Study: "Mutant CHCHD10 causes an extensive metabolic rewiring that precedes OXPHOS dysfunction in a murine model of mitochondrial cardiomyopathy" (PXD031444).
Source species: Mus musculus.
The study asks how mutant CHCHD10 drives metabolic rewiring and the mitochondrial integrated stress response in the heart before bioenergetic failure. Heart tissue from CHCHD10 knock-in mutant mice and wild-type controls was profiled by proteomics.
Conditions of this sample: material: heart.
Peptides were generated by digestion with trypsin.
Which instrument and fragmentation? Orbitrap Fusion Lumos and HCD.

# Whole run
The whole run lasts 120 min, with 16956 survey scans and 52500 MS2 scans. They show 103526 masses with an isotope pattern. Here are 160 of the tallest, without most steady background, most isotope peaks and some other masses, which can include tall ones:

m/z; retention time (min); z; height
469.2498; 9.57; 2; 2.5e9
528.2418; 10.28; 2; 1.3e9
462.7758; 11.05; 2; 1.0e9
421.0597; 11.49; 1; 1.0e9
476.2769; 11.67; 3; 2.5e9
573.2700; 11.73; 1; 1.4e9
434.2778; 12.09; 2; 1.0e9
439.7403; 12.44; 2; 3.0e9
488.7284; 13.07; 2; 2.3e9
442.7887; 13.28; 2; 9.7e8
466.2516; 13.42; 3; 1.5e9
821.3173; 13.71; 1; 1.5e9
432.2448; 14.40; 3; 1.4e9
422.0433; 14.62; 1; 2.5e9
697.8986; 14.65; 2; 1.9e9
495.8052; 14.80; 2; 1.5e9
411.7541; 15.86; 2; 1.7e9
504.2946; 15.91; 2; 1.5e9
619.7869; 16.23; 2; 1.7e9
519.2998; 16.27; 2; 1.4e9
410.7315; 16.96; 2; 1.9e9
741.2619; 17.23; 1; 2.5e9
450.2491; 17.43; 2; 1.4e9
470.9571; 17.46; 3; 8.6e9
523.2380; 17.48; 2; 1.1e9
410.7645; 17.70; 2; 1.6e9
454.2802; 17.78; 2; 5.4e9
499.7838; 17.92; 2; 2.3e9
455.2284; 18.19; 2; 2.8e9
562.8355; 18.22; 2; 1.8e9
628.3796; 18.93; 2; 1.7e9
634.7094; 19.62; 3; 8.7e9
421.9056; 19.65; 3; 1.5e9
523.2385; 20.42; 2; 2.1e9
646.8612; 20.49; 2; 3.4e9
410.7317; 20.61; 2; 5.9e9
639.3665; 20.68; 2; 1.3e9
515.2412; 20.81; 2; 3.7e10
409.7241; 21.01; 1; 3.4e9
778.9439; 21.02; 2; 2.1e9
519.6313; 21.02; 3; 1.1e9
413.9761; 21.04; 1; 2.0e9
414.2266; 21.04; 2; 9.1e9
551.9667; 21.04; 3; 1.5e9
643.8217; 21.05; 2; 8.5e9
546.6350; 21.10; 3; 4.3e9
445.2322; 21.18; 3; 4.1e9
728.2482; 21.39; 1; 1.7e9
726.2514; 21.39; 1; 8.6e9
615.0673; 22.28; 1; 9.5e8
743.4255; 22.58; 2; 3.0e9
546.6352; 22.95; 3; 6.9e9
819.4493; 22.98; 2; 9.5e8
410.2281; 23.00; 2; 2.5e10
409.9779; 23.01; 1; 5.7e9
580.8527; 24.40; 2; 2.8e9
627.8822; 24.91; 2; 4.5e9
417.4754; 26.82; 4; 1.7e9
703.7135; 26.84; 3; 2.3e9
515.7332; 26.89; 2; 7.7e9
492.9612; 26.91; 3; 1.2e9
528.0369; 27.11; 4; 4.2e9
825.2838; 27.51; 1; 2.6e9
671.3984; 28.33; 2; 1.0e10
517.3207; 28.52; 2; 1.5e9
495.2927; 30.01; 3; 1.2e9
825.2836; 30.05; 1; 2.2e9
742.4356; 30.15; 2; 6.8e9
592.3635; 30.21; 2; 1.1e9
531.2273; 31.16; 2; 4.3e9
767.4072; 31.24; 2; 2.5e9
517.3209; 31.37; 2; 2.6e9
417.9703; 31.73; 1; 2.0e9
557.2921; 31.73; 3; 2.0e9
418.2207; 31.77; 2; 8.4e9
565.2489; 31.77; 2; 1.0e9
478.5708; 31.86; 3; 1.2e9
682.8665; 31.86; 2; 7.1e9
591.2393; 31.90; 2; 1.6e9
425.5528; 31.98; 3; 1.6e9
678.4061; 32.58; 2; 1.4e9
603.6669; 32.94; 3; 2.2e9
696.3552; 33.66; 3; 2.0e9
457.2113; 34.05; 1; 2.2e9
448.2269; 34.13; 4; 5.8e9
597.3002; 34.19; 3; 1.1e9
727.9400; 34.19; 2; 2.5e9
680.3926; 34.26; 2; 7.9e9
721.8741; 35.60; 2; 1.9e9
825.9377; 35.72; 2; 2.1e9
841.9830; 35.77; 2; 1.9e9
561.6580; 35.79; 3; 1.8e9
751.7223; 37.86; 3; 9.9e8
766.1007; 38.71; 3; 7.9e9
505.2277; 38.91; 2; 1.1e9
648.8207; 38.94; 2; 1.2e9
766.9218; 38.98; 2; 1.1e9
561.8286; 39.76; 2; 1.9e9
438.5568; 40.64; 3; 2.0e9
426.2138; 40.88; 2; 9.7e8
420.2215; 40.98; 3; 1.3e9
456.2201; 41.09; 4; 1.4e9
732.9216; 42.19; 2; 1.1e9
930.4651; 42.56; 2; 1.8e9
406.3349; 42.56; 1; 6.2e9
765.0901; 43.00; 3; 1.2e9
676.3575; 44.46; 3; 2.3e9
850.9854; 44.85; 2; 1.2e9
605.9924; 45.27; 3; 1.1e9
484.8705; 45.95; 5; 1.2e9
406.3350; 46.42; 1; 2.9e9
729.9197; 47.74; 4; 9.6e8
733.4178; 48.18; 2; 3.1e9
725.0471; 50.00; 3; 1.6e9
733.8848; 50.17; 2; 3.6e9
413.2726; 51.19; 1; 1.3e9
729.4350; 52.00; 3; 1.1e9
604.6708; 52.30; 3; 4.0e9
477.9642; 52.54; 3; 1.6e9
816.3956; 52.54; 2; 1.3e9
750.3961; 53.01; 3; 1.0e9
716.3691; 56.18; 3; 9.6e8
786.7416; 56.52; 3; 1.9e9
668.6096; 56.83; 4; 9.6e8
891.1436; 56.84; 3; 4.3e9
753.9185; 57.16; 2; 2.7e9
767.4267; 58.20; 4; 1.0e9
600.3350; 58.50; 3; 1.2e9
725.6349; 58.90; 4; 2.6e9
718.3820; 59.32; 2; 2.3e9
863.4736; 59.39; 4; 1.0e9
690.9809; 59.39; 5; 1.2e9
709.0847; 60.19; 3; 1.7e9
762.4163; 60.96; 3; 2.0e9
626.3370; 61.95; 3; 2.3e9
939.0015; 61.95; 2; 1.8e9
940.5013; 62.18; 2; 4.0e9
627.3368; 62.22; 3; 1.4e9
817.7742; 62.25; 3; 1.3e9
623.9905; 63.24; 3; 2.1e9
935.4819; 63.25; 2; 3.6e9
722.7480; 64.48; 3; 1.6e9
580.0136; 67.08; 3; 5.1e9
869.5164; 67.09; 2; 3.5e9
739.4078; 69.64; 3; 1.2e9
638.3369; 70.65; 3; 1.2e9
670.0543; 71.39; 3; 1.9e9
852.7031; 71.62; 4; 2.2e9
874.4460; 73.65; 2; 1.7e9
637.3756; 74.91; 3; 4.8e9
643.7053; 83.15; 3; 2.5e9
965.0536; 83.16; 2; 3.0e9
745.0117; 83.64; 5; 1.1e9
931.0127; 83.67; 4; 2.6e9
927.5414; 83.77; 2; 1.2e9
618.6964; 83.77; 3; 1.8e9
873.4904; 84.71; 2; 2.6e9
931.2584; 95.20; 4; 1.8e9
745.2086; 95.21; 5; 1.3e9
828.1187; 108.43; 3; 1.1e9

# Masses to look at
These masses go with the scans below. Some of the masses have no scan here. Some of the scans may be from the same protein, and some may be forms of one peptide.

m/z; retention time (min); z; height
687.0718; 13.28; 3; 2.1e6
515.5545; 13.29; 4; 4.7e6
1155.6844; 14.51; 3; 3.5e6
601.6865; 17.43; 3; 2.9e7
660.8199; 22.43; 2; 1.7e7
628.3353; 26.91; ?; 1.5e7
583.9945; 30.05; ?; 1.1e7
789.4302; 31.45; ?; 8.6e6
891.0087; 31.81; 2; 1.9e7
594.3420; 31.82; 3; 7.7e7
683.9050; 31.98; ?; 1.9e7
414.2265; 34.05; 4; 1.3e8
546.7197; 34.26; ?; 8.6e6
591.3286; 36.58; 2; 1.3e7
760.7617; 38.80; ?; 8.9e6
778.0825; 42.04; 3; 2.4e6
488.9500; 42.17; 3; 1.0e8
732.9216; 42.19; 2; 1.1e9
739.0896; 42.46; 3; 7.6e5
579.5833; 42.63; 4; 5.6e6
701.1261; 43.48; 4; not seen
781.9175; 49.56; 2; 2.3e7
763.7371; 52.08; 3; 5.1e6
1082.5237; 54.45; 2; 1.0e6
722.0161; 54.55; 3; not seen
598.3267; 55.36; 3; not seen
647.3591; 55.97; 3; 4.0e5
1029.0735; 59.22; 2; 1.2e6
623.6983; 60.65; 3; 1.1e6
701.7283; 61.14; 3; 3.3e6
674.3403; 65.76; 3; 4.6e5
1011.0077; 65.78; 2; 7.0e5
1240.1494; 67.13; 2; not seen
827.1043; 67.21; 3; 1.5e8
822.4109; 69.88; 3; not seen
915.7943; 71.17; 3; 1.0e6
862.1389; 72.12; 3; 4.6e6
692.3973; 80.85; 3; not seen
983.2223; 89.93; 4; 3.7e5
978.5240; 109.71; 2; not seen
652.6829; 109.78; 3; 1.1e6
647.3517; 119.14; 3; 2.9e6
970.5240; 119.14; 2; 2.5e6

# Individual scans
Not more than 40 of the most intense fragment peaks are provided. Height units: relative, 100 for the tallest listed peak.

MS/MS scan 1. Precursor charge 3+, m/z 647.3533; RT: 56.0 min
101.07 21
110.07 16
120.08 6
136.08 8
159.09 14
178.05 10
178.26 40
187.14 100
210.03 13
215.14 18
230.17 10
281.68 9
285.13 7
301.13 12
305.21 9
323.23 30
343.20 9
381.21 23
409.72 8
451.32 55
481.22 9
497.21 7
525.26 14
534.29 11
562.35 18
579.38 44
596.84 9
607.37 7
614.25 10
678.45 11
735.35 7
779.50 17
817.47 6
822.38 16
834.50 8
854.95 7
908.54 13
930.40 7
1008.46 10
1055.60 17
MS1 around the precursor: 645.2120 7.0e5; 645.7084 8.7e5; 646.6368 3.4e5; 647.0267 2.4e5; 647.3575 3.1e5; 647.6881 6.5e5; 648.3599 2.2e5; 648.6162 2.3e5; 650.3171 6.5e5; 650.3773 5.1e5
Best candidate: not identified

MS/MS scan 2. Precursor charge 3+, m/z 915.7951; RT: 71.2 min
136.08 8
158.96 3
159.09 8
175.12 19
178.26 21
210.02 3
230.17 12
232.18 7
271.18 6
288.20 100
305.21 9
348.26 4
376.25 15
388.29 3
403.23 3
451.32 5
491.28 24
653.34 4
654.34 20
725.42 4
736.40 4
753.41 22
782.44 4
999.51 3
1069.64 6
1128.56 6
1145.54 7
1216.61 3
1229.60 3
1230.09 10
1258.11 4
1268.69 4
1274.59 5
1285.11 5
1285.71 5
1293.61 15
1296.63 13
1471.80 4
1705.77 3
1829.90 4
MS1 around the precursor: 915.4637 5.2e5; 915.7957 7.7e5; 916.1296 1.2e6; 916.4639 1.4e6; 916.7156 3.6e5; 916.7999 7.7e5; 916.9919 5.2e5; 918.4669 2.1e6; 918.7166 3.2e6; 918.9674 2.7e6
Best candidate: [TMTpro]-ADYVYNDEWSESK[TMTpro]FDIR
Match confidence: 99%
Fragment assignments: 136.08 -> immonium Y, 159.09 -> immonium W, 175.12 -> y1, 271.18 -> y2-NH3, 288.20 -> y2, 305.21 -> cleaved tag, 348.26 -> a1, 376.25 -> b1, 403.23 -> y3, 491.28 -> b2, 654.34 -> b3, 725.42 -> a4, 736.40 -> y9++, 753.41 -> b4, 782.44 -> int. SK[TMTpro]FD, 1069.64 -> y6, 1145.54 -> b7, 1229.60 -> b15++, 1268.69 -> y8-NH3, 1274.59 -> b8, 1285.71 -> y8, 1471.80 -> y9, 1829.90 -> y12

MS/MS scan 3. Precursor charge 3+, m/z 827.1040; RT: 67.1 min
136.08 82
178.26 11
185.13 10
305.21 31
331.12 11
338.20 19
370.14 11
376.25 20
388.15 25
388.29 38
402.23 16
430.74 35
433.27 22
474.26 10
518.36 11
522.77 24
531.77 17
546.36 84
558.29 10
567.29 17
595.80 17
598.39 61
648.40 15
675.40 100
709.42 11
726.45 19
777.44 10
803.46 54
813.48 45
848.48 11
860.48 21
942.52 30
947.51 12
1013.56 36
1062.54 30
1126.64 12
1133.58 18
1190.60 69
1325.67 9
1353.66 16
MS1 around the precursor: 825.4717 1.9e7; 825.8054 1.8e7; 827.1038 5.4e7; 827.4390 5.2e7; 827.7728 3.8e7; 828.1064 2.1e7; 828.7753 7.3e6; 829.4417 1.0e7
Best candidate: [TMTpro]-AGLEQGSDAGYLAESQK[TMTpro]F
Match confidence: 99%
Fragment assignments: 136.08 -> immonium Y, 185.13 -> int. LA, 305.21 -> cleaved tag, 331.12 -> int. GSDA, 376.25 -> b1, 388.15 -> int. QGSD, 433.27 -> b2, 518.36 -> a3, 546.36 -> b3, 598.39 -> y2, 648.40 -> int. SQK[TMTpro], 675.40 -> b4, 709.42 -> y3-NH3, 726.45 -> y3, 777.44 -> int. ESQK[TMTpro], 803.46 -> b5, 813.48 -> y4, 860.48 -> b6, 942.52 -> y5, 947.51 -> b7, 1013.56 -> y6, 1062.54 -> b8, 1126.64 -> y7, 1133.58 -> b9, 1190.60 -> b10, 1325.67 -> a11, 1353.66 -> b11

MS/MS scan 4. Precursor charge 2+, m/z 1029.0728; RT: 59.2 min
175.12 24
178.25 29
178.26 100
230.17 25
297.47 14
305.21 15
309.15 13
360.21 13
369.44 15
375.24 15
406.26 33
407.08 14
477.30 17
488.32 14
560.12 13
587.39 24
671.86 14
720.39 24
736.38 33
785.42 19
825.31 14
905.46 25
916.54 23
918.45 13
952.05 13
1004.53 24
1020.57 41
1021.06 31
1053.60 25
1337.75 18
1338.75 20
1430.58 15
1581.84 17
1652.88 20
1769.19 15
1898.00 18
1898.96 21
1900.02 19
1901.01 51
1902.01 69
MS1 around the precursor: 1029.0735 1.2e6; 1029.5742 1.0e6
Best candidate: [TMTpro]-TANEQGVHSLEVLVTR
Match confidence: 99%
Fragment assignments: 175.12 -> y1, 305.21 -> cleaved tag, 375.24 -> y3, 406.26 -> b1, 477.30 -> b2, 488.32 -> y4, 587.39 -> y5, 720.39 -> b4, 785.42 -> b12++, 905.46 -> b6, 916.54 -> y8, 1004.53 -> b7, 1053.60 -> y9, 1337.75 -> y12, 1338.75 -> y12 M+1

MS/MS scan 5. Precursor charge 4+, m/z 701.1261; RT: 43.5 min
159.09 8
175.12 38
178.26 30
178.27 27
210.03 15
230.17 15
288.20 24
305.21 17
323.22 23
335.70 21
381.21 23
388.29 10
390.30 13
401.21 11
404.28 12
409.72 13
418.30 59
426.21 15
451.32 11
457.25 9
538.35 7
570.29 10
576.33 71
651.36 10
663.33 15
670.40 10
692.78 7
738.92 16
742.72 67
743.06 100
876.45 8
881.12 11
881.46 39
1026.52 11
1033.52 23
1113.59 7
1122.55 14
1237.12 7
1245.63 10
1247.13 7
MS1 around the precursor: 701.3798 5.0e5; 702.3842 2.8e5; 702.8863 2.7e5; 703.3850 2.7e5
Best candidate: [TMTpro]-VGDPQK[TMTpro]NEWPEQDRLPER
Match confidence: 90%
Fragment assignments: 159.09 -> immonium W, 175.12 -> y1, 305.21 -> cleaved tag, 335.70 -> y5++, 401.21 -> y3, 404.28 -> b1, 457.25 -> y7++, 570.29 -> y9++, 576.33 -> b3, 663.33 -> y10++, 670.40 -> y5, 738.92 -> b8++, 742.72 -> y15+++, 743.06 -> y15+++ M+1, 876.45 -> b17+++, 1113.59 -> y15++, 1122.55 -> y9-NH3

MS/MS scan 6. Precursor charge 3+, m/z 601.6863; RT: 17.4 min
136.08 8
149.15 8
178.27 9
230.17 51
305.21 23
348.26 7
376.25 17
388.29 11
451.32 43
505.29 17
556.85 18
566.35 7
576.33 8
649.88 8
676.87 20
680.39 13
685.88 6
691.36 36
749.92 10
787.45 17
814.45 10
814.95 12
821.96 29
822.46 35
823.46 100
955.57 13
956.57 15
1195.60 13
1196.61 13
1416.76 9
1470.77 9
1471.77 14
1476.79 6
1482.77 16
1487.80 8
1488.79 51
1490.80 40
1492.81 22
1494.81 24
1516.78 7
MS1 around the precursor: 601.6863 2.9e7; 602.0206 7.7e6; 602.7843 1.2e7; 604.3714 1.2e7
Best candidate: [TMTpro]-AEADK[TMTpro]NDK[TMTpro]
Match confidence: 99%
Fragment assignments: 305.21 -> cleaved tag, 348.26 -> a1, 376.25 -> b1, 451.32 -> y1, 505.29 -> b2, 556.85 -> y4++, 566.35 -> y2, 576.33 -> b3, 649.88 -> y6++, 676.87 -> b7++, 680.39 -> y3, 691.36 -> b4

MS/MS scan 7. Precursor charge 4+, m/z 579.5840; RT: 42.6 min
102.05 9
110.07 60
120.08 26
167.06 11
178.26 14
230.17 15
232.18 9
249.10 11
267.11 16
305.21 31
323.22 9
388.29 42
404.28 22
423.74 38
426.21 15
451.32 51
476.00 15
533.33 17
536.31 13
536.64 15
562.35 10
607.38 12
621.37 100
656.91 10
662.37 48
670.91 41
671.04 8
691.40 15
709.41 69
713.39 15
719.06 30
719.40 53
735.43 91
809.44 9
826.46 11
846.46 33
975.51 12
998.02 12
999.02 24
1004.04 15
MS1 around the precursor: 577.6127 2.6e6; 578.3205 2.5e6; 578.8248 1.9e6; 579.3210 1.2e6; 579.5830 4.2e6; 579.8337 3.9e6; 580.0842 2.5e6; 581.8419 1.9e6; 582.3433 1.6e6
Best candidate: [TMTpro]-VEEFK[TMTpro]VEHEEK[TMTpro]
Match confidence: 99%
Fragment assignments: 102.05 -> immonium E, 110.07 -> immonium H, 120.08 -> immonium F, 249.10 -> int. EH-H2O, 267.11 -> int. EH, 305.21 -> cleaved tag, 404.28 -> b1, 423.74 -> y4++, 451.32 -> y1, 533.33 -> b2, 536.31 -> b8+++, 536.64 -> b8+++ M+1, 562.35 -> y2-H2O, 621.37 -> b5++, 662.37 -> b3, 670.91 -> b6++, 691.40 -> y3-H2O, 709.41 -> y3, 735.43 -> b7++, 809.44 -> b4, 846.46 -> y4, 975.51 -> y5

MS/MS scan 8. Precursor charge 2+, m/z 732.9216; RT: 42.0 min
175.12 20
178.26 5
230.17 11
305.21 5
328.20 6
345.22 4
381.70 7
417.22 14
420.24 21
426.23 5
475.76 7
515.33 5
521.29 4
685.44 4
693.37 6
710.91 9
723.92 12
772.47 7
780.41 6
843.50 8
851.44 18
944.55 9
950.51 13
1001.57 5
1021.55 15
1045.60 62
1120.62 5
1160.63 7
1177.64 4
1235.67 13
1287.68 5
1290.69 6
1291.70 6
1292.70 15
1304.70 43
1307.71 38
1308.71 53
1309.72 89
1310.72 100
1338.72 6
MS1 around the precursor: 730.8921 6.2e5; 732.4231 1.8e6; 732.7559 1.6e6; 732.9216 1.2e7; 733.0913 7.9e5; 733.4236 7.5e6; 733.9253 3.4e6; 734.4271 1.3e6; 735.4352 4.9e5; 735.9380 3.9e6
Best candidate: [TMTpro]-DTTASAVAVGLR
Match confidence: 99%
Fragment assignments: 175.12 -> y1, 305.21 -> cleaved tag, 328.20 -> y3-NH3, 345.22 -> y3, 420.24 -> b1, 515.33 -> y5, 521.29 -> b2, 685.44 -> y7, 693.37 -> b4, 723.92 -> precursor-H2O++, 772.47 -> y8, 780.41 -> b5, 843.50 -> y9, 851.44 -> b6, 944.55 -> y10, 950.51 -> b7, 1021.55 -> b8, 1045.60 -> y11, 1120.62 -> b9, 1177.64 -> b10

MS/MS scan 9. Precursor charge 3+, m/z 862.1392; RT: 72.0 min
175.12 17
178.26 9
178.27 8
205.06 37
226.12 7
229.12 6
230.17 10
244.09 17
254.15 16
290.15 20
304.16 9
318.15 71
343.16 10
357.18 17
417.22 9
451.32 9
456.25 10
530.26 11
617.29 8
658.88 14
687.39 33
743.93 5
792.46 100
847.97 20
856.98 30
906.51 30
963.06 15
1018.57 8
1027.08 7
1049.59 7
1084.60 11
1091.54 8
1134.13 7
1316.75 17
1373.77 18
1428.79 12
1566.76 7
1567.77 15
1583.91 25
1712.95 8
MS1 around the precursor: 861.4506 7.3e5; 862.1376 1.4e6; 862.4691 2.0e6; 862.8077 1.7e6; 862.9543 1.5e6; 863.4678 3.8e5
Best candidate: M[Oxidation]GLVDQLVEPLGPGIK[TMTpro]SPEER
Match confidence: 99%
Fragment assignments: 175.12 -> y1, 205.06 -> b2, 229.12 -> int. VE, 244.09 -> int. DQ, 254.15 -> b3-CH4SO, 290.15 -> a3, 304.16 -> y2, 318.15 -> b3, 343.16 -> int. VDQ, 357.18 -> int. DQL, 417.22 -> b4, 456.25 -> int. LVDQ, 530.26 -> y4, 617.29 -> y5, 658.88 -> y9++, 687.39 -> y10++, 743.93 -> y11++, 792.46 -> y12++, 847.97 -> y13-H2O++, 856.98 -> y13++, 906.51 -> y14++, 963.06 -> y15++, 1018.57 -> y16-NH3++, 1027.08 -> y16++, 1049.59 -> y6, 1084.60 -> y17++, 1134.13 -> y18++, 1316.75 -> y9, 1373.77 -> y10, 1583.91 -> y12, 1712.95 -> y13

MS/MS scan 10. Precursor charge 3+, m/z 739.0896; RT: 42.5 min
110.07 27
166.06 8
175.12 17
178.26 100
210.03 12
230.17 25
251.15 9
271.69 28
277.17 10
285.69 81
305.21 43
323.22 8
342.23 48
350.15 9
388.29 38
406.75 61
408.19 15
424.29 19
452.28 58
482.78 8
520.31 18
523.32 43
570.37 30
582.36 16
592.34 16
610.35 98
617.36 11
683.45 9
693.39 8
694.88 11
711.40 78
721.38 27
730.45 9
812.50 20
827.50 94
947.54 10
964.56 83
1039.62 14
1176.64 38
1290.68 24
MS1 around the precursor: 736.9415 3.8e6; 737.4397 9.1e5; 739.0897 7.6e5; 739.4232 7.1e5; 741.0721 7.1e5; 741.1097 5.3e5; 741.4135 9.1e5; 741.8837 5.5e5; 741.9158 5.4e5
Best candidate: [TMTpro]-KHLEINPDHPIVETLR
Match confidence: 80%
Competing matches: K[TMTpro]HLEINPDHPIVETLR (prob. 20%)
Same sequence; the site is what is uncertain.
Fragment assignments under the best match: 110.07 -> immonium H, 175.12 -> y1, 251.15 -> int. HL, 277.17 -> b2-NH3++, 285.69 -> b2++, 305.21 -> cleaved tag, 342.23 -> b3++, 350.15 -> int. PDH, 406.75 -> b4++, 482.78 -> y8++, 520.31 -> b6++, 570.37 -> b2, 617.36 -> y5, 683.45 -> b3, 694.88 -> b9++, 730.45 -> y6, 812.50 -> b4, 827.50 -> y7, 947.54 -> y8-NH3, 964.56 -> y8, 1039.62 -> b6, 1176.64 -> y10, 1290.68 -> y11

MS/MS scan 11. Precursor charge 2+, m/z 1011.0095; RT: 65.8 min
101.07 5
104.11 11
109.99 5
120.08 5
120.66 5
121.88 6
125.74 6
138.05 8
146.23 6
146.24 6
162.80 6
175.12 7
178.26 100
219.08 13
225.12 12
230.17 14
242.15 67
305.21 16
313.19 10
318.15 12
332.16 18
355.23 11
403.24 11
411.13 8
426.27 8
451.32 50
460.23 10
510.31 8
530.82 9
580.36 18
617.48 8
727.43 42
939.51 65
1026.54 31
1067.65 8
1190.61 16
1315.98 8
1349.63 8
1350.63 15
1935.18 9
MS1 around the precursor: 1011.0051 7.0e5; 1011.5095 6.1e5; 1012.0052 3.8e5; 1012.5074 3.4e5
Best candidate: IQLAM[Oxidation]VC[Carbamidomethyl]YSPDFEK[TMTpro]
Match confidence: 99%
Fragment assignments: 101.07 -> immonium Q, 120.08 -> immonium F, 219.08 -> int. AM[Oxidation], 225.12 -> b2-NH3, 242.15 -> b2, 305.21 -> cleaved tag, 313.19 -> int. QLA, 318.15 -> int. AM[Oxidation]V, 332.16 -> int. LAM[Oxidation], 355.23 -> b3, 411.13 -> int. C[Carbamidomethyl]YS, 426.27 -> b4, 451.32 -> y1, 460.23 -> int. QLAM[Oxidation], 580.36 -> y2, 727.43 -> y3, 939.51 -> y5, 1026.54 -> y6, 1349.63 -> y8

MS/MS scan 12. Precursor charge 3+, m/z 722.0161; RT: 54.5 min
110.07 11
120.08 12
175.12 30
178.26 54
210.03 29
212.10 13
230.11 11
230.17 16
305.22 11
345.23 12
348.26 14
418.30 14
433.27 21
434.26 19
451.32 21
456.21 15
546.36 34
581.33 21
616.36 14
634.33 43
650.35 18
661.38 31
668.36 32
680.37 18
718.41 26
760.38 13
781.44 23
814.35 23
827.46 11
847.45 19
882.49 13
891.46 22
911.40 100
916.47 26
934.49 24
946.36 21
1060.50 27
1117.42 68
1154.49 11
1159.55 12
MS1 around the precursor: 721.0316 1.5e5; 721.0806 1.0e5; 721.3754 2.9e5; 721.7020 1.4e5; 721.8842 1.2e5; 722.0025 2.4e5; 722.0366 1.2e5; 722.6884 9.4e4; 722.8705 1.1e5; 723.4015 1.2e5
Best candidate: [TMTpro]-EFSLTQNEPGSSNMYR
Match confidence: 99%
Fragment assignments: 120.08 -> immonium F, 175.12 -> y1, 305.22 -> cleaved tag, 434.26 -> b1, 456.21 -> y8++, 581.33 -> b2, 650.35 -> b3-H2O, 668.36 -> b3, 781.44 -> b4, 814.35 -> y7, 882.49 -> b5, 911.40 -> y8, 1154.49 -> y10

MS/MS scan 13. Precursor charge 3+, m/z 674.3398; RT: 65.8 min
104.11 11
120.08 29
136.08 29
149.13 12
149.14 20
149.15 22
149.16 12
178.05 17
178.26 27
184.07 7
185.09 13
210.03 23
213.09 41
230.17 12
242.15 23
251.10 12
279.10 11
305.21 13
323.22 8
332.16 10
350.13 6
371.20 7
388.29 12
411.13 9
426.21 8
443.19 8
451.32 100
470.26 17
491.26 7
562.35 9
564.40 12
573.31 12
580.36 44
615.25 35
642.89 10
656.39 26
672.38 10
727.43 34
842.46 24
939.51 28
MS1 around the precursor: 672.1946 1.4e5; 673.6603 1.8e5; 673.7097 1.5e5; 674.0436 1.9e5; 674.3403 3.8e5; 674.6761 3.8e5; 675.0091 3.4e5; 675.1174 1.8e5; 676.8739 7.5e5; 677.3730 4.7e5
The same neutral mass as scan 11, in a different charge state and at about the same time. Recurring here: scan 11's b2, y1, y2, y3 and y5.
Best candidate: IQLAM[Oxidation]VC[Carbamidomethyl]YSPDFEK[TMTpro]
Match confidence: 99%
Fragment assignments: 120.08 -> immonium F, 136.08 -> immonium Y, 185.09 -> int. SP, 213.09 -> int. PD, 242.15 -> b2, 251.10 -> int. YS, 305.21 -> cleaved tag, 332.16 -> int. LAM[Oxidation], 411.13 -> int. C[Carbamidomethyl]YS, 451.32 -> y1, 470.26 -> y5++, 562.35 -> y2-H2O, 573.31 -> b5, 580.36 -> y2, 672.38 -> b6, 727.43 -> y3, 842.46 -> y4, 939.51 -> y5

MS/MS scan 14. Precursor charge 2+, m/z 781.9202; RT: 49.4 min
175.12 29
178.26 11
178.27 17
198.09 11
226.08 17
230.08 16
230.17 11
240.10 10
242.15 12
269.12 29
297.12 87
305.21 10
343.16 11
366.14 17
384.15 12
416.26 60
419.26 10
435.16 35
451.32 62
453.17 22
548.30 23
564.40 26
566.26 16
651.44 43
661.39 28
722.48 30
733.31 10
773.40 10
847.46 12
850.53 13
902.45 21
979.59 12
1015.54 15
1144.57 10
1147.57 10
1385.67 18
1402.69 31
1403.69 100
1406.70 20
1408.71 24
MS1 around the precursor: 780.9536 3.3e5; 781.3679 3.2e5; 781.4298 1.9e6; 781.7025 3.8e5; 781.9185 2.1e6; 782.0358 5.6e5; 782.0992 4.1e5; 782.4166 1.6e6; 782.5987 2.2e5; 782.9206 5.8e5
Best candidate: [TMTpro]-NEIWANDQIR
Match confidence: 99%
Fragment assignments: 175.12 -> y1, 305.21 -> cleaved tag, 416.26 -> y3, 419.26 -> b1, 548.30 -> b2, 661.39 -> b3, 773.40 -> precursor-NH3++, 847.46 -> b4, 902.45 -> y7, 1015.54 -> y8, 1144.57 -> y9, 1147.57 -> b7

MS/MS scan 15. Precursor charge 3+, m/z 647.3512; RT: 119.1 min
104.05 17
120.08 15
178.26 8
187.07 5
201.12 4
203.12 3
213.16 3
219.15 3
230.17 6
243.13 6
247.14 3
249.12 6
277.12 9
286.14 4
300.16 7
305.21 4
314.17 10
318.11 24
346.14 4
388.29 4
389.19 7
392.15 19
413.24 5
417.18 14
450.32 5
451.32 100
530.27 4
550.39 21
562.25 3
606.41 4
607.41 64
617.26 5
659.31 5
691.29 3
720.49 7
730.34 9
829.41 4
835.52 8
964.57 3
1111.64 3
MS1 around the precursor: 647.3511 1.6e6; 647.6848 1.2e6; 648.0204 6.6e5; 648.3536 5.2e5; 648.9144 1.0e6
Best candidate: ADMVIEAVFEDLGVK[TMTpro]
Match confidence: 99%
Fragment assignments: 104.05 -> immonium M, 120.08 -> immonium F, 187.07 -> b2, 213.16 -> int. VI, 219.15 -> int. VF-CO, 243.13 -> int. IE, 247.14 -> int. VF, 249.12 -> int. FE-CO, 277.12 -> int. FE, 286.14 -> int. DLG, 300.16 -> int. EAV, 305.21 -> cleaved tag, 314.17 -> int. IEA, 318.11 -> b3, 346.14 -> int. DMV, 389.19 -> a4, 392.15 -> int. FED, 413.24 -> int. VIEA, 417.18 -> b4, 451.32 -> y1, 530.27 -> b5, 550.39 -> y2, 607.41 -> y3, 659.31 -> b6, 720.49 -> y4, 730.34 -> b7, 829.41 -> b8, 835.52 -> y5, 964.57 -> y6, 1111.64 -> y7

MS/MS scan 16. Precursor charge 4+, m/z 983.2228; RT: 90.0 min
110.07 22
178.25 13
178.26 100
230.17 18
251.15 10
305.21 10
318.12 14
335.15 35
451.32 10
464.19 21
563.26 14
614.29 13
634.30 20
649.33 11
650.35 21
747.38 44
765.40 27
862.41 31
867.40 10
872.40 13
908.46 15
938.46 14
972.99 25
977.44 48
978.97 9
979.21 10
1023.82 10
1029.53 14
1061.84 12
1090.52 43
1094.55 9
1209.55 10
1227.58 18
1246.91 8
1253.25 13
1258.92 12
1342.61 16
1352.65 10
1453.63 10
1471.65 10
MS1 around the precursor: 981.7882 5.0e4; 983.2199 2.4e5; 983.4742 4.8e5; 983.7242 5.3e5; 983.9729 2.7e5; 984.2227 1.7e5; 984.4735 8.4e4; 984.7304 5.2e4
Best candidate: [TMTpro]-WC[Carbamidomethyl]SEK[TMTpro]TETGQELEC[Carbamidomethyl]LQDHLDDLAVEC[Carbamidomethyl]R
Match confidence: 99%
Fragment assignments: 110.07 -> immonium H, 251.15 -> int. HL, 305.21 -> cleaved tag, 318.12 -> y2-NH3, 335.15 -> y2, 464.19 -> y3, 563.26 -> y4, 614.29 -> y10++, 634.30 -> y5, 650.35 -> b5++, 747.38 -> y6, 765.40 -> b7++, 862.41 -> y7, 867.40 -> b4, 872.40 -> y14++, 908.46 -> b10++, 972.99 -> b11++, 977.44 -> y8, 978.97 -> precursor-NH3++++, 979.21 -> precursor-NH3++++ M+1, 1029.53 -> b12++, 1061.84 -> b21+++, 1090.52 -> y9, 1227.58 -> y10, 1342.61 -> y11, 1453.63 -> y12-NH3

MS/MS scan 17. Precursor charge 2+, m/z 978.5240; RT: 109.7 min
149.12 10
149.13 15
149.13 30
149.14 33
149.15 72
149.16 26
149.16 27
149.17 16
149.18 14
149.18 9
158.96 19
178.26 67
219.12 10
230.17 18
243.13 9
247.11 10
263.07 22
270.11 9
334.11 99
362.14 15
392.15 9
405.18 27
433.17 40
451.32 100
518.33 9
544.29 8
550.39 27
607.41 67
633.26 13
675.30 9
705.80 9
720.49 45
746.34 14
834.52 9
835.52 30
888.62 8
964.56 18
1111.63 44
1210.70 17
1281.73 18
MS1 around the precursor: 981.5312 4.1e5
Relative to scan 15, the neutral mass is about 16.00 Da heavier. Recurring here: scan 15's y1, y2, y3, y4, y5, y6 and y7. Shifted by that mass: scan 15's b3 to 334.11, b4 to 433.17, b6 to 675.30, b7 to 746.34.
Best candidate: ADM[Oxidation]VIEAVFEDLGVK[TMTpro]
Match confidence: 99%
Fragment assignments: 219.12 -> int. M[Oxidation]V-CO, 243.13 -> int. IE, 247.11 -> int. M[Oxidation]V, 263.07 -> int. DM[Oxidation], 270.11 -> b3-CH4SO, 334.11 -> b3, 362.14 -> int. DM[Oxidation]V, 392.15 -> int. FED, 405.18 -> a4, 433.17 -> b4, 451.32 -> y1, 550.39 -> y2, 607.41 -> y3, 675.30 -> b6, 720.49 -> y4, 746.34 -> b7, 835.52 -> y5, 964.56 -> y6, 1111.63 -> y7, 1210.70 -> y8, 1281.73 -> y9

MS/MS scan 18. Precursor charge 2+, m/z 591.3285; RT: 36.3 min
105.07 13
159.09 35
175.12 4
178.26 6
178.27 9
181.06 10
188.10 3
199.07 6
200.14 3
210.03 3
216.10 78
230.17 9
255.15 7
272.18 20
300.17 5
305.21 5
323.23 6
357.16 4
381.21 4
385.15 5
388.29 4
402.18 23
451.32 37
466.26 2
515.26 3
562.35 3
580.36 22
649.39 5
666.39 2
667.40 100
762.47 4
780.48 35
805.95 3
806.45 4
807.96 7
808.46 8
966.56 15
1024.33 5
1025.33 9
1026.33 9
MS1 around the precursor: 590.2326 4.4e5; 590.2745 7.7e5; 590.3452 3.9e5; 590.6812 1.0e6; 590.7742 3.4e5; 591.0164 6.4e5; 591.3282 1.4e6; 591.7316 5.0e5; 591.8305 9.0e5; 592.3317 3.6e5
Best candidate: SQWLSEK[TMTpro]
Match confidence: 99%
Fragment assignments: 159.09 -> immonium W, 188.10 -> a2, 199.07 -> b2-NH3, 216.10 -> b2, 272.18 -> int. WL-CO, 300.17 -> int. WL, 305.21 -> cleaved tag, 385.15 -> b3-NH3, 402.18 -> b3, 451.32 -> y1, 515.26 -> b4, 562.35 -> y2-H2O, 580.36 -> y2, 649.39 -> y3-H2O, 667.40 -> y3, 762.47 -> y4-H2O, 780.48 -> y4, 966.56 -> y5

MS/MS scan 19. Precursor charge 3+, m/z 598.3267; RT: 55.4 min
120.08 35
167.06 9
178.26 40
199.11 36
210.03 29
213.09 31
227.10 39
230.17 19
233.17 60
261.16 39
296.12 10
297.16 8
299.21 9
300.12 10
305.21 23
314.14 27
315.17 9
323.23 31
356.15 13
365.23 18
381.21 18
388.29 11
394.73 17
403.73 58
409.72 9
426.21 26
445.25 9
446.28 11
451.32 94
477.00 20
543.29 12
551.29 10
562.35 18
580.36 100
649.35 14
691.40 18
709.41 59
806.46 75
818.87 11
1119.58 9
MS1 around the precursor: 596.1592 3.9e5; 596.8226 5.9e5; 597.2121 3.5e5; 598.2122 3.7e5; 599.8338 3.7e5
Best candidate: IFVGGLSPDTPEEK[TMTpro]
Match confidence: 90%
Fragment assignments: 120.08 -> immonium F, 199.11 -> int. TP, 213.09 -> int. PD, 227.10 -> int. PE, 233.17 -> a2, 261.16 -> b2, 296.12 -> int. PDT-H2O, 300.12 -> int. SPD, 305.21 -> cleaved tag, 314.14 -> int. PDT, 315.17 -> int. GGLS, 356.15 -> int. PEE, 394.73 -> y4-H2O++, 403.73 -> y4++, 445.25 -> y5-H2O++, 451.32 -> y1, 551.29 -> y7-H2O++, 562.35 -> y2-H2O, 580.36 -> y2, 691.40 -> y3-H2O, 709.41 -> y3, 806.46 -> y4, 1119.58 -> y7

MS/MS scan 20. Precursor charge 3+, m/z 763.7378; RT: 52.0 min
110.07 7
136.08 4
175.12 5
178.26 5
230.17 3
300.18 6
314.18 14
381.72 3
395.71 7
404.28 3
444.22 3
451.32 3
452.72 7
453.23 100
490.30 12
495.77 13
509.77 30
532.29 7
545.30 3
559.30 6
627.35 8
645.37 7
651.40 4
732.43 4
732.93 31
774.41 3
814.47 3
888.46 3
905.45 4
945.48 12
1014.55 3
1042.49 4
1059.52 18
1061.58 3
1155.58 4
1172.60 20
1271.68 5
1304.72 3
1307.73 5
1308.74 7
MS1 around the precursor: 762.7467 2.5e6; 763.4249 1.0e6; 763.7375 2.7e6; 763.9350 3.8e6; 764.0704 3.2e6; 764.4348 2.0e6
Best candidate: [TMTpro]-GQHYDLVLNGNEIGGGSVR
Match confidence: 99%
Fragment assignments: 110.07 -> immonium H, 136.08 -> immonium Y, 175.12 -> y1, 314.18 -> b3++, 395.71 -> b4++, 444.22 -> b5-H2O++, 453.23 -> b5++, 490.30 -> b2, 509.77 -> b6++, 532.29 -> y6, 559.30 -> b7++, 627.35 -> b3, 645.37 -> y7, 774.41 -> y8, 888.46 -> y9, 905.45 -> b5, 945.48 -> y10, 1042.49 -> y11-NH3, 1059.52 -> y11, 1155.58 -> y12-NH3, 1172.60 -> y12, 1271.68 -> y13

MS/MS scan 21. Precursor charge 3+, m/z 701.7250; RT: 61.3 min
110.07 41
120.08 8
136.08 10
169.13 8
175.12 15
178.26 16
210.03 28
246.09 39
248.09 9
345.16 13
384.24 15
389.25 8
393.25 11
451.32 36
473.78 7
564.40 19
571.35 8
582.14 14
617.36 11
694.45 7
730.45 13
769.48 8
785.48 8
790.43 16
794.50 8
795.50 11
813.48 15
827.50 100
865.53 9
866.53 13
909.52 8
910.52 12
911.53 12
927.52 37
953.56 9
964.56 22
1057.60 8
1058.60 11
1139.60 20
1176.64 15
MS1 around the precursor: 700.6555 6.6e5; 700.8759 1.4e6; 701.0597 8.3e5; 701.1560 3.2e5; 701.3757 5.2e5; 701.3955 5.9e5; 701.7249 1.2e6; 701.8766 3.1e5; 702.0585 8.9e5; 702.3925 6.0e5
Best candidate: [TMTpro]-H[Oxidation]LEINPDHPIVETLR
Match confidence: 75%
Fragment assignments: 110.07 -> immonium H, 175.12 -> y1, 389.25 -> y3, 473.78 -> y8-H2O++, 571.35 -> b2, 617.36 -> y5, 730.45 -> y6, 785.48 -> a4, 813.48 -> b4, 827.50 -> y7, 909.52 -> b5-H2O, 927.52 -> b5, 964.56 -> y8, 1139.60 -> b7, 1176.64 -> y10

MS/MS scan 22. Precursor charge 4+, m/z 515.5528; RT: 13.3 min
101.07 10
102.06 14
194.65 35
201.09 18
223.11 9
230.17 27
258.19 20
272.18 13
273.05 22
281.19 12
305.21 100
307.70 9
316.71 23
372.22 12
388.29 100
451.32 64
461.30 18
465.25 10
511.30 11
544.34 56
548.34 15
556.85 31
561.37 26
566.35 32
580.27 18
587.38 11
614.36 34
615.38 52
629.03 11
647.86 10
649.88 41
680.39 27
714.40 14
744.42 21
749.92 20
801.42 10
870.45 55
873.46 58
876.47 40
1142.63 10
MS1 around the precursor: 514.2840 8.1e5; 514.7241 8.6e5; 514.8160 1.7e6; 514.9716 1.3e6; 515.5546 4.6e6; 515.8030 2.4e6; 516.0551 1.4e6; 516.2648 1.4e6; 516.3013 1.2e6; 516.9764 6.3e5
Compared with scan 6, the neutral mass is about 256.15 Da heavier. The peaks in common include scan 6's y1, y2, y3, y4++ and y6++.
Best candidate: QK[TMTpro]AEADK[TMTpro]NDK[TMTpro]
Match confidence: 99%
Fragment assignments: 101.07 -> a1, 102.06 -> immonium E, 201.09 -> int. AE, 272.18 -> b2-H2O++, 281.19 -> b2++, 305.21 -> cleaved tag, 307.70 -> b3-H2O++, 316.71 -> b3++, 372.22 -> b4-H2O++, 451.32 -> y1, 465.25 -> b6-H2O++, 511.30 -> precursor-NH3++++, 544.34 -> b2-NH3, 548.34 -> y2-H2O, 556.85 -> y4++, 561.37 -> b2, 566.35 -> y2, 614.36 -> y5++, 615.38 -> b3-NH3, 649.88 -> y6++, 680.39 -> y3, 714.40 -> y7++, 744.42 -> b4-NH3, 749.92 -> y8++

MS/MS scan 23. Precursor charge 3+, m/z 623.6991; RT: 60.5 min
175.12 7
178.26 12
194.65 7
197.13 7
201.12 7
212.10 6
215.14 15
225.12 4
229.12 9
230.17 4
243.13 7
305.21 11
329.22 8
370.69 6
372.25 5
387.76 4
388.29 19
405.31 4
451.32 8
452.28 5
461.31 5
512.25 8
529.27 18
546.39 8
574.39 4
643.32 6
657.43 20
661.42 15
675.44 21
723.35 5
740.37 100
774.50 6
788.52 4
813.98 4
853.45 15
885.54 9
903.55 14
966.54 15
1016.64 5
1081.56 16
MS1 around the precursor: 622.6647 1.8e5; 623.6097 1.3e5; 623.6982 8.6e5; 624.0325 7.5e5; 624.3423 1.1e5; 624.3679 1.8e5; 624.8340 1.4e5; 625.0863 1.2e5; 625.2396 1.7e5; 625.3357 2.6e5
Best candidate: ELK[TMTpro]IDIIPNPQER
Match confidence: 99%
Fragment assignments: 175.12 -> y1, 201.12 -> int. ID-CO, 212.10 -> int. PN, 215.14 -> a2, 225.12 -> b2-H2O, 229.12 -> int. ID, 243.13 -> b2, 305.21 -> cleaved tag, 329.22 -> b3-H2O++, 370.69 -> y6++, 452.28 -> b5++, 512.25 -> y4-NH3, 529.27 -> y4, 546.39 -> int. LK[TMTpro], 643.32 -> y5, 657.43 -> b3-H2O, 661.42 -> int. K[TMTpro]ID, 675.44 -> b3, 723.35 -> y6-NH3, 740.37 -> y6, 774.50 -> int. LK[TMTpro]ID, 788.52 -> b4, 813.98 -> y11++, 853.45 -> y7, 885.54 -> b5-H2O, 903.55 -> b5, 966.54 -> y8, 1016.64 -> b6, 1081.56 -> y9

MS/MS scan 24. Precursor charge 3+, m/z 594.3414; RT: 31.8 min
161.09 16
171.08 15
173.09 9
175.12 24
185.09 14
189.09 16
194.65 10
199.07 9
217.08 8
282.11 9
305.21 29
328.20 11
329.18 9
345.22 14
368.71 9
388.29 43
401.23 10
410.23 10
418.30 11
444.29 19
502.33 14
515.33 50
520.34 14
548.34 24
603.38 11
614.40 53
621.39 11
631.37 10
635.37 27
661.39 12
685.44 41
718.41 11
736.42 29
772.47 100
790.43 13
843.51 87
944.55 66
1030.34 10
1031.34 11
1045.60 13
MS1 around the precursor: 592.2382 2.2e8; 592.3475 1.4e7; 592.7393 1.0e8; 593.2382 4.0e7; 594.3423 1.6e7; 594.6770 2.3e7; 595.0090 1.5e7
Compared with scan 8, this peptide measures about 316.17 Da heavier. The peaks in common include that scan's y1, y3, y5, y7, y8, y9, y10 and y11. Shifted by that mass: scan 8's b1 to 736.42 (b4 here).
Best candidate: TSK[TMTpro]DTTASAVAVGLR
Match confidence: 99%
Fragment assignments: 161.09 -> a2, 171.08 -> b2-H2O, 173.09 -> int. TA, 175.12 -> y1, 189.09 -> b2, 199.07 -> int. DT-H2O, 217.08 -> int. DT, 305.21 -> cleaved tag, 328.20 -> y3-NH3, 329.18 -> int. ASAV, 345.22 -> y3, 368.71 -> b4++, 410.23 -> b5-H2O++, 444.29 -> y4, 502.33 -> int. SK[TMTpro]-H2O, 515.33 -> y5, 520.34 -> int. SK[TMTpro], 548.34 -> int. K[TMTpro]D, 603.38 -> b3-H2O, 614.40 -> y6, 621.39 -> b3, 635.37 -> int. SK[TMTpro]D, 685.44 -> y7, 718.41 -> b4-H2O, 736.42 -> b4, 772.47 -> y8, 843.51 -> y9, 944.55 -> y10, 1045.60 -> y11

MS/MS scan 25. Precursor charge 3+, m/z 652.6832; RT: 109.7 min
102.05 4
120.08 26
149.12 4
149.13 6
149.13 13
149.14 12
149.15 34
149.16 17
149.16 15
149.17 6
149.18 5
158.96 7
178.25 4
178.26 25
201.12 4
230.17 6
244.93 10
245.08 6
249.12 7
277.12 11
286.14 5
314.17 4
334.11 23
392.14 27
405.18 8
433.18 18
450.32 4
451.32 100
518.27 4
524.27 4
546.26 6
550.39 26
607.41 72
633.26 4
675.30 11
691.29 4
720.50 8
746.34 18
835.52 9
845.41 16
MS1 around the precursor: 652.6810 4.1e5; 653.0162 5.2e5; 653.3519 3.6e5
The same neutral mass as scan 17, in a different charge state and at about the same time. The peaks in common include that scan's b4, b6, b7, y1, y2, y3, y4 and y5.
Best candidate: ADM[Oxidation]VIEAVFEDLGVK[TMTpro]
Match confidence: 99%
Fragment assignments: 102.05 -> immonium E, 120.08 -> immonium F, 245.08 -> int. ED, 249.12 -> int. FE-CO, 277.12 -> int. FE, 286.14 -> int. DLG, 314.17 -> int. IEA, 334.11 -> b3, 392.14 -> int. FED, 405.18 -> a4, 433.18 -> b4, 451.32 -> y1, 518.27 -> a5, 546.26 -> b5, 550.39 -> y2, 607.41 -> y3, 675.30 -> b6, 720.50 -> y4, 746.34 -> b7, 835.52 -> y5, 845.41 -> b8

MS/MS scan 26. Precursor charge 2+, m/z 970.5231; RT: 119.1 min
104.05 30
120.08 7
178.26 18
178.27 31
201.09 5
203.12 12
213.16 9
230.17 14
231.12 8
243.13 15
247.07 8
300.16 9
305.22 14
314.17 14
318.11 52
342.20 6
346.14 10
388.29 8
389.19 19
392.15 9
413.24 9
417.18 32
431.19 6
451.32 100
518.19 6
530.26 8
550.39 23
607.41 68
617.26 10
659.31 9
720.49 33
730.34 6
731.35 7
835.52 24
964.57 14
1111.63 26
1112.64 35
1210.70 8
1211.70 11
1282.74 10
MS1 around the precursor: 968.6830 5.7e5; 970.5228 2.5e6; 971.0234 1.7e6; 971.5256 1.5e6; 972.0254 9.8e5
The same neutral mass as scan 15, in a different charge state and at about the same time. Recurring here: scan 15's b7, y1, y2, y3, y4, y5, y6 and y7.
Best candidate: ADMVIEAVFEDLGVK[TMTpro]
Match confidence: 99%
Fragment assignments: 104.05 -> immonium M, 120.08 -> immonium F, 201.09 -> int. EA, 203.12 -> int. MV-CO, 213.16 -> int. VI, 231.12 -> int. MV, 243.13 -> int. IE, 247.07 -> int. DM, 300.16 -> int. EAV, 305.22 -> cleaved tag, 314.17 -> int. IEA, 318.11 -> b3, 342.20 -> int. VIE, 346.14 -> int. DMV, 389.19 -> a4, 392.15 -> int. FED, 413.24 -> int. VIEA, 417.18 -> b4, 451.32 -> y1, 530.26 -> b5, 550.39 -> y2, 607.41 -> y3, 659.31 -> b6, 720.49 -> y4, 730.34 -> b7, 835.52 -> y5, 964.57 -> y6, 1111.63 -> y7, 1112.64 -> y7 M+1, 1210.70 -> y8, 1211.70 -> y8 M+1

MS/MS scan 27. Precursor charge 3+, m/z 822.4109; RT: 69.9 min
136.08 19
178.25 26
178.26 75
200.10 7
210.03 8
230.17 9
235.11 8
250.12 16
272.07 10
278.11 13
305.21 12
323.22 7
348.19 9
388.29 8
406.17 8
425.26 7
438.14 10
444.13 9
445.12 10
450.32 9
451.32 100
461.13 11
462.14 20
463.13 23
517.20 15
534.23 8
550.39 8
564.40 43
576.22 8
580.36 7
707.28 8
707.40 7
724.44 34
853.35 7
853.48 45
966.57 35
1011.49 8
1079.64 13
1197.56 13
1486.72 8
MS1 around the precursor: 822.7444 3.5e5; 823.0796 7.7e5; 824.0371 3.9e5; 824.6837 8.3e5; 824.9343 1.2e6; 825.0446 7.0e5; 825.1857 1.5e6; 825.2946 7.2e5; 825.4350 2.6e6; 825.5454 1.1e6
Best candidate: NYC[Carbamidomethyl]STVQYGNAQIIEC[Carbamidomethyl]LK[TMTpro]
Match confidence: 99%
Fragment assignments: 136.08 -> immonium Y, 200.10 -> int. AQ, 250.12 -> a2, 278.11 -> b2, 305.21 -> cleaved tag, 406.17 -> int. YGNA, 438.14 -> b3, 451.32 -> y1, 564.40 -> y2, 707.28 -> b6-H2O, 707.40 -> y3-NH3, 724.44 -> y3, 853.35 -> b7, 853.48 -> y4, 966.57 -> y5, 1079.64 -> y6

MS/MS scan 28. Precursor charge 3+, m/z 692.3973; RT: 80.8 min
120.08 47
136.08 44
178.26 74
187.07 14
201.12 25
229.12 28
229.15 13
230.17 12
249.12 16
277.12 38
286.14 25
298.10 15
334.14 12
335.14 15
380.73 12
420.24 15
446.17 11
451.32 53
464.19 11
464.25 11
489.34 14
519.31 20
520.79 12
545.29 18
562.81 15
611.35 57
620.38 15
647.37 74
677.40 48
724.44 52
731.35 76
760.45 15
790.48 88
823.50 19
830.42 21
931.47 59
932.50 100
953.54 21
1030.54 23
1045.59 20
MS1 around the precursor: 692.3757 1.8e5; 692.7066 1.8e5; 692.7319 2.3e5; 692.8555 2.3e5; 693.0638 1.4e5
Best candidate: [TMTpro]-ALMGLYNGQVLC[Carbamidomethyl]K[TMTpro]
Match confidence: 99%
Fragment assignments: 136.08 -> immonium Y, 451.32 -> y1, 489.34 -> b2, 611.35 -> y2, 620.38 -> b3, 677.40 -> b4, 724.44 -> y3, 790.48 -> b5, 823.50 -> y4, 953.54 -> b6

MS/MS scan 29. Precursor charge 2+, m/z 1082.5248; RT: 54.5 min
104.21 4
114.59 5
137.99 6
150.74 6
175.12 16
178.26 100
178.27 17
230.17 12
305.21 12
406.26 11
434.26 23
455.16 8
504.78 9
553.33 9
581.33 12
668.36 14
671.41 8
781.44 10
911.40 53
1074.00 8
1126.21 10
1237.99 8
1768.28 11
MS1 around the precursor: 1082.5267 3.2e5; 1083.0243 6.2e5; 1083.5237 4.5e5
The same neutral mass as scan 12, at another charge and at about the same time. The peaks in common include that scan's b1, b2, b3, b4, y1 and y8.
Best candidate: [TMTpro]-EFSLTQNEPGSSNMYR
Match confidence: 90%
Fragment assignments: 175.12 -> y1, 305.21 -> cleaved tag, 406.26 -> a1, 434.26 -> b1, 553.33 -> a2, 581.33 -> b2, 668.36 -> b3, 781.44 -> b4, 911.40 -> y8, 1074.00 -> precursor-NH3++

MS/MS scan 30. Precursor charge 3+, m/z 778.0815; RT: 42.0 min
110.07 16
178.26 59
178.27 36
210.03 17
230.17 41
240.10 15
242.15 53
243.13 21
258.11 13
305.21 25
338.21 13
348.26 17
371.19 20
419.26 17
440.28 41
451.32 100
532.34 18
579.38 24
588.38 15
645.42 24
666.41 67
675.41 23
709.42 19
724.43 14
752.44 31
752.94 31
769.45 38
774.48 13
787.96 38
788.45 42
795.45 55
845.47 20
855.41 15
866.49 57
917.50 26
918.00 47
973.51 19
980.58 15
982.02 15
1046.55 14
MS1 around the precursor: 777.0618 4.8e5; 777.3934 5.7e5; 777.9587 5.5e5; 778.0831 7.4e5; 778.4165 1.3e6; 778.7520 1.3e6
Relative to scan 3, this peptide measures about 147.07 Da lighter. Moved by the same mass: that scan's y2 to 451.32 (y1 here), y3 to 579.38 (y2 here), y4 to 666.41 (y3 here), y5 to 795.45 (y4 here), y6 to 866.49 (y5 here).
Best candidate: [TMTpro]-AGLEQGSDAGYLAESQK[TMTpro]
Match confidence: 90%
Fragment assignments: 305.21 -> cleaved tag, 348.26 -> a1, 371.19 -> int. LEQ, 451.32 -> y1, 579.38 -> y2, 666.41 -> y3, 795.45 -> y4, 866.49 -> y5

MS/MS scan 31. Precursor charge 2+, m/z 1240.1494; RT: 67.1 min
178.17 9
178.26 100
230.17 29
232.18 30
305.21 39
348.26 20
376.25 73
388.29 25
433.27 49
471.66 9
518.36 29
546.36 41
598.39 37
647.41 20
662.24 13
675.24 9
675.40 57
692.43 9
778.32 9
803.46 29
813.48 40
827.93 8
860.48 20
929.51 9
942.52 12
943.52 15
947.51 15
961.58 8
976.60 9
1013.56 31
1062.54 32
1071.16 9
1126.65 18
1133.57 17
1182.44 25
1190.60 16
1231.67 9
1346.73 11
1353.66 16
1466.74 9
Same neutral mass as scan 3, at another charge and at about the same time. Recurring here: scan 3's b9, b10, b11, y2, y4, y5, y6 and y7.
Best candidate: [TMTpro]-AGLEQGSDAGYLAESQK[TMTpro]F
Match confidence: 99%
Fragment assignments: 305.21 -> cleaved tag, 348.26 -> a1, 376.25 -> b1, 433.27 -> b2, 518.36 -> a3, 546.36 -> b3, 598.39 -> y2, 647.41 -> a4, 675.40 -> b4, 803.46 -> b5, 813.48 -> y4, 860.48 -> b6, 929.51 -> b7-H2O, 942.52 -> y5, 947.51 -> b7, 1013.56 -> y6, 1062.54 -> b8, 1126.65 -> y7, 1133.57 -> b9, 1190.60 -> b10, 1346.73 -> y9, 1353.66 -> b11, 1466.74 -> b12

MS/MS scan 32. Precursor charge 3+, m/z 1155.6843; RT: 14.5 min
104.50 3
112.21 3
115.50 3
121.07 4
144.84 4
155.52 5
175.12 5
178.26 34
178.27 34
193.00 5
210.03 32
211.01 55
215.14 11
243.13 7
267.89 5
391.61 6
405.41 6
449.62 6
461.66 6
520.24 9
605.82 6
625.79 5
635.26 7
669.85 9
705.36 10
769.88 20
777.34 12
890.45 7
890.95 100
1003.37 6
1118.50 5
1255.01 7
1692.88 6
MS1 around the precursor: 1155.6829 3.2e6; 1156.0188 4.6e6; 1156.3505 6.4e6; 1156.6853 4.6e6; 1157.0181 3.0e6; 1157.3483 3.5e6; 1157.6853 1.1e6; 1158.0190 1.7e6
Best candidate: unassigned

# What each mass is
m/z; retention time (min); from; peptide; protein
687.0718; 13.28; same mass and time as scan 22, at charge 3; QK[TMTpro]AEADK[TMTpro]NDK[TMTpro]; Hsp90ab1 (or a close relative)
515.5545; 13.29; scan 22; QK[TMTpro]AEADK[TMTpro]NDK[TMTpro]; Hsp90ab1 (or a close relative)
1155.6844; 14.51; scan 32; unknown; -
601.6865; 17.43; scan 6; [TMTpro]-AEADK[TMTpro]NDK[TMTpro]; Hsp90ab1 (or a close relative)
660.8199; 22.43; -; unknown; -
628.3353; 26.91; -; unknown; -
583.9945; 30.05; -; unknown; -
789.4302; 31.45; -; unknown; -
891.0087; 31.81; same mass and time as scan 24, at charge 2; TSK[TMTpro]DTTASAVAVGLR; Hadha
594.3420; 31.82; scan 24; TSK[TMTpro]DTTASAVAVGLR; Hadha
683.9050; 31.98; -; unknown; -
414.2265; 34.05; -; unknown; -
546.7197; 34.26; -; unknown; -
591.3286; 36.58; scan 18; SQWLSEK[TMTpro]; Gstm2 (or a close relative)
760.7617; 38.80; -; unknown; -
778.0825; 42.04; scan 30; [TMTpro]-AGLEQGSDAGYLAESQK[TMTpro]; Hadha
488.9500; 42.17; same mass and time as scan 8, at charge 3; [TMTpro]-DTTASAVAVGLR; Hadha
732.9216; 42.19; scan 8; [TMTpro]-DTTASAVAVGLR; Hadha
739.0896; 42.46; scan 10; [TMTpro]-KHLEINPDHPIVETLR (site uncertain); Hsp90ab1
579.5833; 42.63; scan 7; [TMTpro]-VEEFK[TMTpro]VEHEEK[TMTpro]; Ttn
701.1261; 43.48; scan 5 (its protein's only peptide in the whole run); [TMTpro]-VGDPQK[TMTpro]NEWPEQDRLPER; Ubiad1 (rests on one peptide)
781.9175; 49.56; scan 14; [TMTpro]-NEIWANDQIR; Hadha
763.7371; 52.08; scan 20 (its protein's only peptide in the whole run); [TMTpro]-GQHYDLVLNGNEIGGGSVR; Dars2 (rests on one peptide)
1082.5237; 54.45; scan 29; [TMTpro]-EFSLTQNEPGSSNMYR; Ttn
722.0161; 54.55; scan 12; [TMTpro]-EFSLTQNEPGSSNMYR; Ttn
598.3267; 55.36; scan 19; IFVGGLSPDTPEEK[TMTpro]; Hnrnpd
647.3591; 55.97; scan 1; unknown; -
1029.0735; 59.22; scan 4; [TMTpro]-TANEQGVHSLEVLVTR; Clpb
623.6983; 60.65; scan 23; ELK[TMTpro]IDIIPNPQER; Hsp90ab1
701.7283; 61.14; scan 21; [TMTpro]-H[Oxidation]LEINPDHPIVETLR (uncertain); Hsp90ab1, if the peptide is right
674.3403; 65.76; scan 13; IQLAM[Oxidation]VC[Carbamidomethyl]YSPDFEK[TMTpro]; Gstm2
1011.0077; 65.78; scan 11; IQLAM[Oxidation]VC[Carbamidomethyl]YSPDFEK[TMTpro]; Gstm2
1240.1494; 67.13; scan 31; [TMTpro]-AGLEQGSDAGYLAESQK[TMTpro]F; Hadha
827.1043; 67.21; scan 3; [TMTpro]-AGLEQGSDAGYLAESQK[TMTpro]F; Hadha
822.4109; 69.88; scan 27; NYC[Carbamidomethyl]STVQYGNAQIIEC[Carbamidomethyl]LK[TMTpro]; Glg1
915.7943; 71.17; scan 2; [TMTpro]-ADYVYNDEWSESK[TMTpro]FDIR; Ttn
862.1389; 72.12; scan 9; M[Oxidation]GLVDQLVEPLGPGIK[TMTpro]SPEER; Hadha
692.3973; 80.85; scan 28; [TMTpro]-ALMGLYNGQVLC[Carbamidomethyl]K[TMTpro]; Hadha
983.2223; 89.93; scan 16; [TMTpro]-WC[Carbamidomethyl]SEK[TMTpro]TETGQELEC[Carbamidomethyl]LQDHLDDLAVEC[Carbamidomethyl]R; Glg1
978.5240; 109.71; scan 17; ADM[Oxidation]VIEAVFEDLGVK[TMTpro]; Hadha
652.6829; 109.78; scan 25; ADM[Oxidation]VIEAVFEDLGVK[TMTpro]; Hadha
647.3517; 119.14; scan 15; ADMVIEAVFEDLGVK[TMTpro]; Hadha
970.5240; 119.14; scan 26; ADMVIEAVFEDLGVK[TMTpro]; Hadha

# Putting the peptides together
- Scans 2, 7, 12 and 29: 3 peptides of Isoform 3 of Titin (Ttn, A2ASS6-3). These scans cover residues 3627-3643, 3876-3886 and 4448-4463 of its 5508 residues.
- Scans 3, 8, 9, 14, 15, 17, 24, 25, 26, 28, 30 and 31: 8 peptides of Trifunctional enzyme subunit alpha, mitochondrial (Hadha, Q8BMS1). These scans cover residues 77-86, 215-235, 310-327, 338-350, 441-455 and 517-531 of its 763 residues.
- Scans 6, 10, 22 and 23: 4 peptides of Heat shock protein HSP 90-beta (Hsp90ab1, P11499). These scans cover residues 70-82 and 624-649 of its 724 residues. 2 of the peptides could also come from a close relative. Scan 21 may belong here too.
- Scans 11, 13 and 18: 2 peptides of Glutathione S-transferase Mu 2 (Gstm2, P15626). These scans cover residues 44-50 and 109-122 of its 218 residues. 1 of the peptides could also come from a close relative.
- Scans 16 and 27: 2 peptides of Golgi apparatus protein 1 (Glg1, Q61543). These scans cover residues 642-668 and 828-845 of its 1175 residues.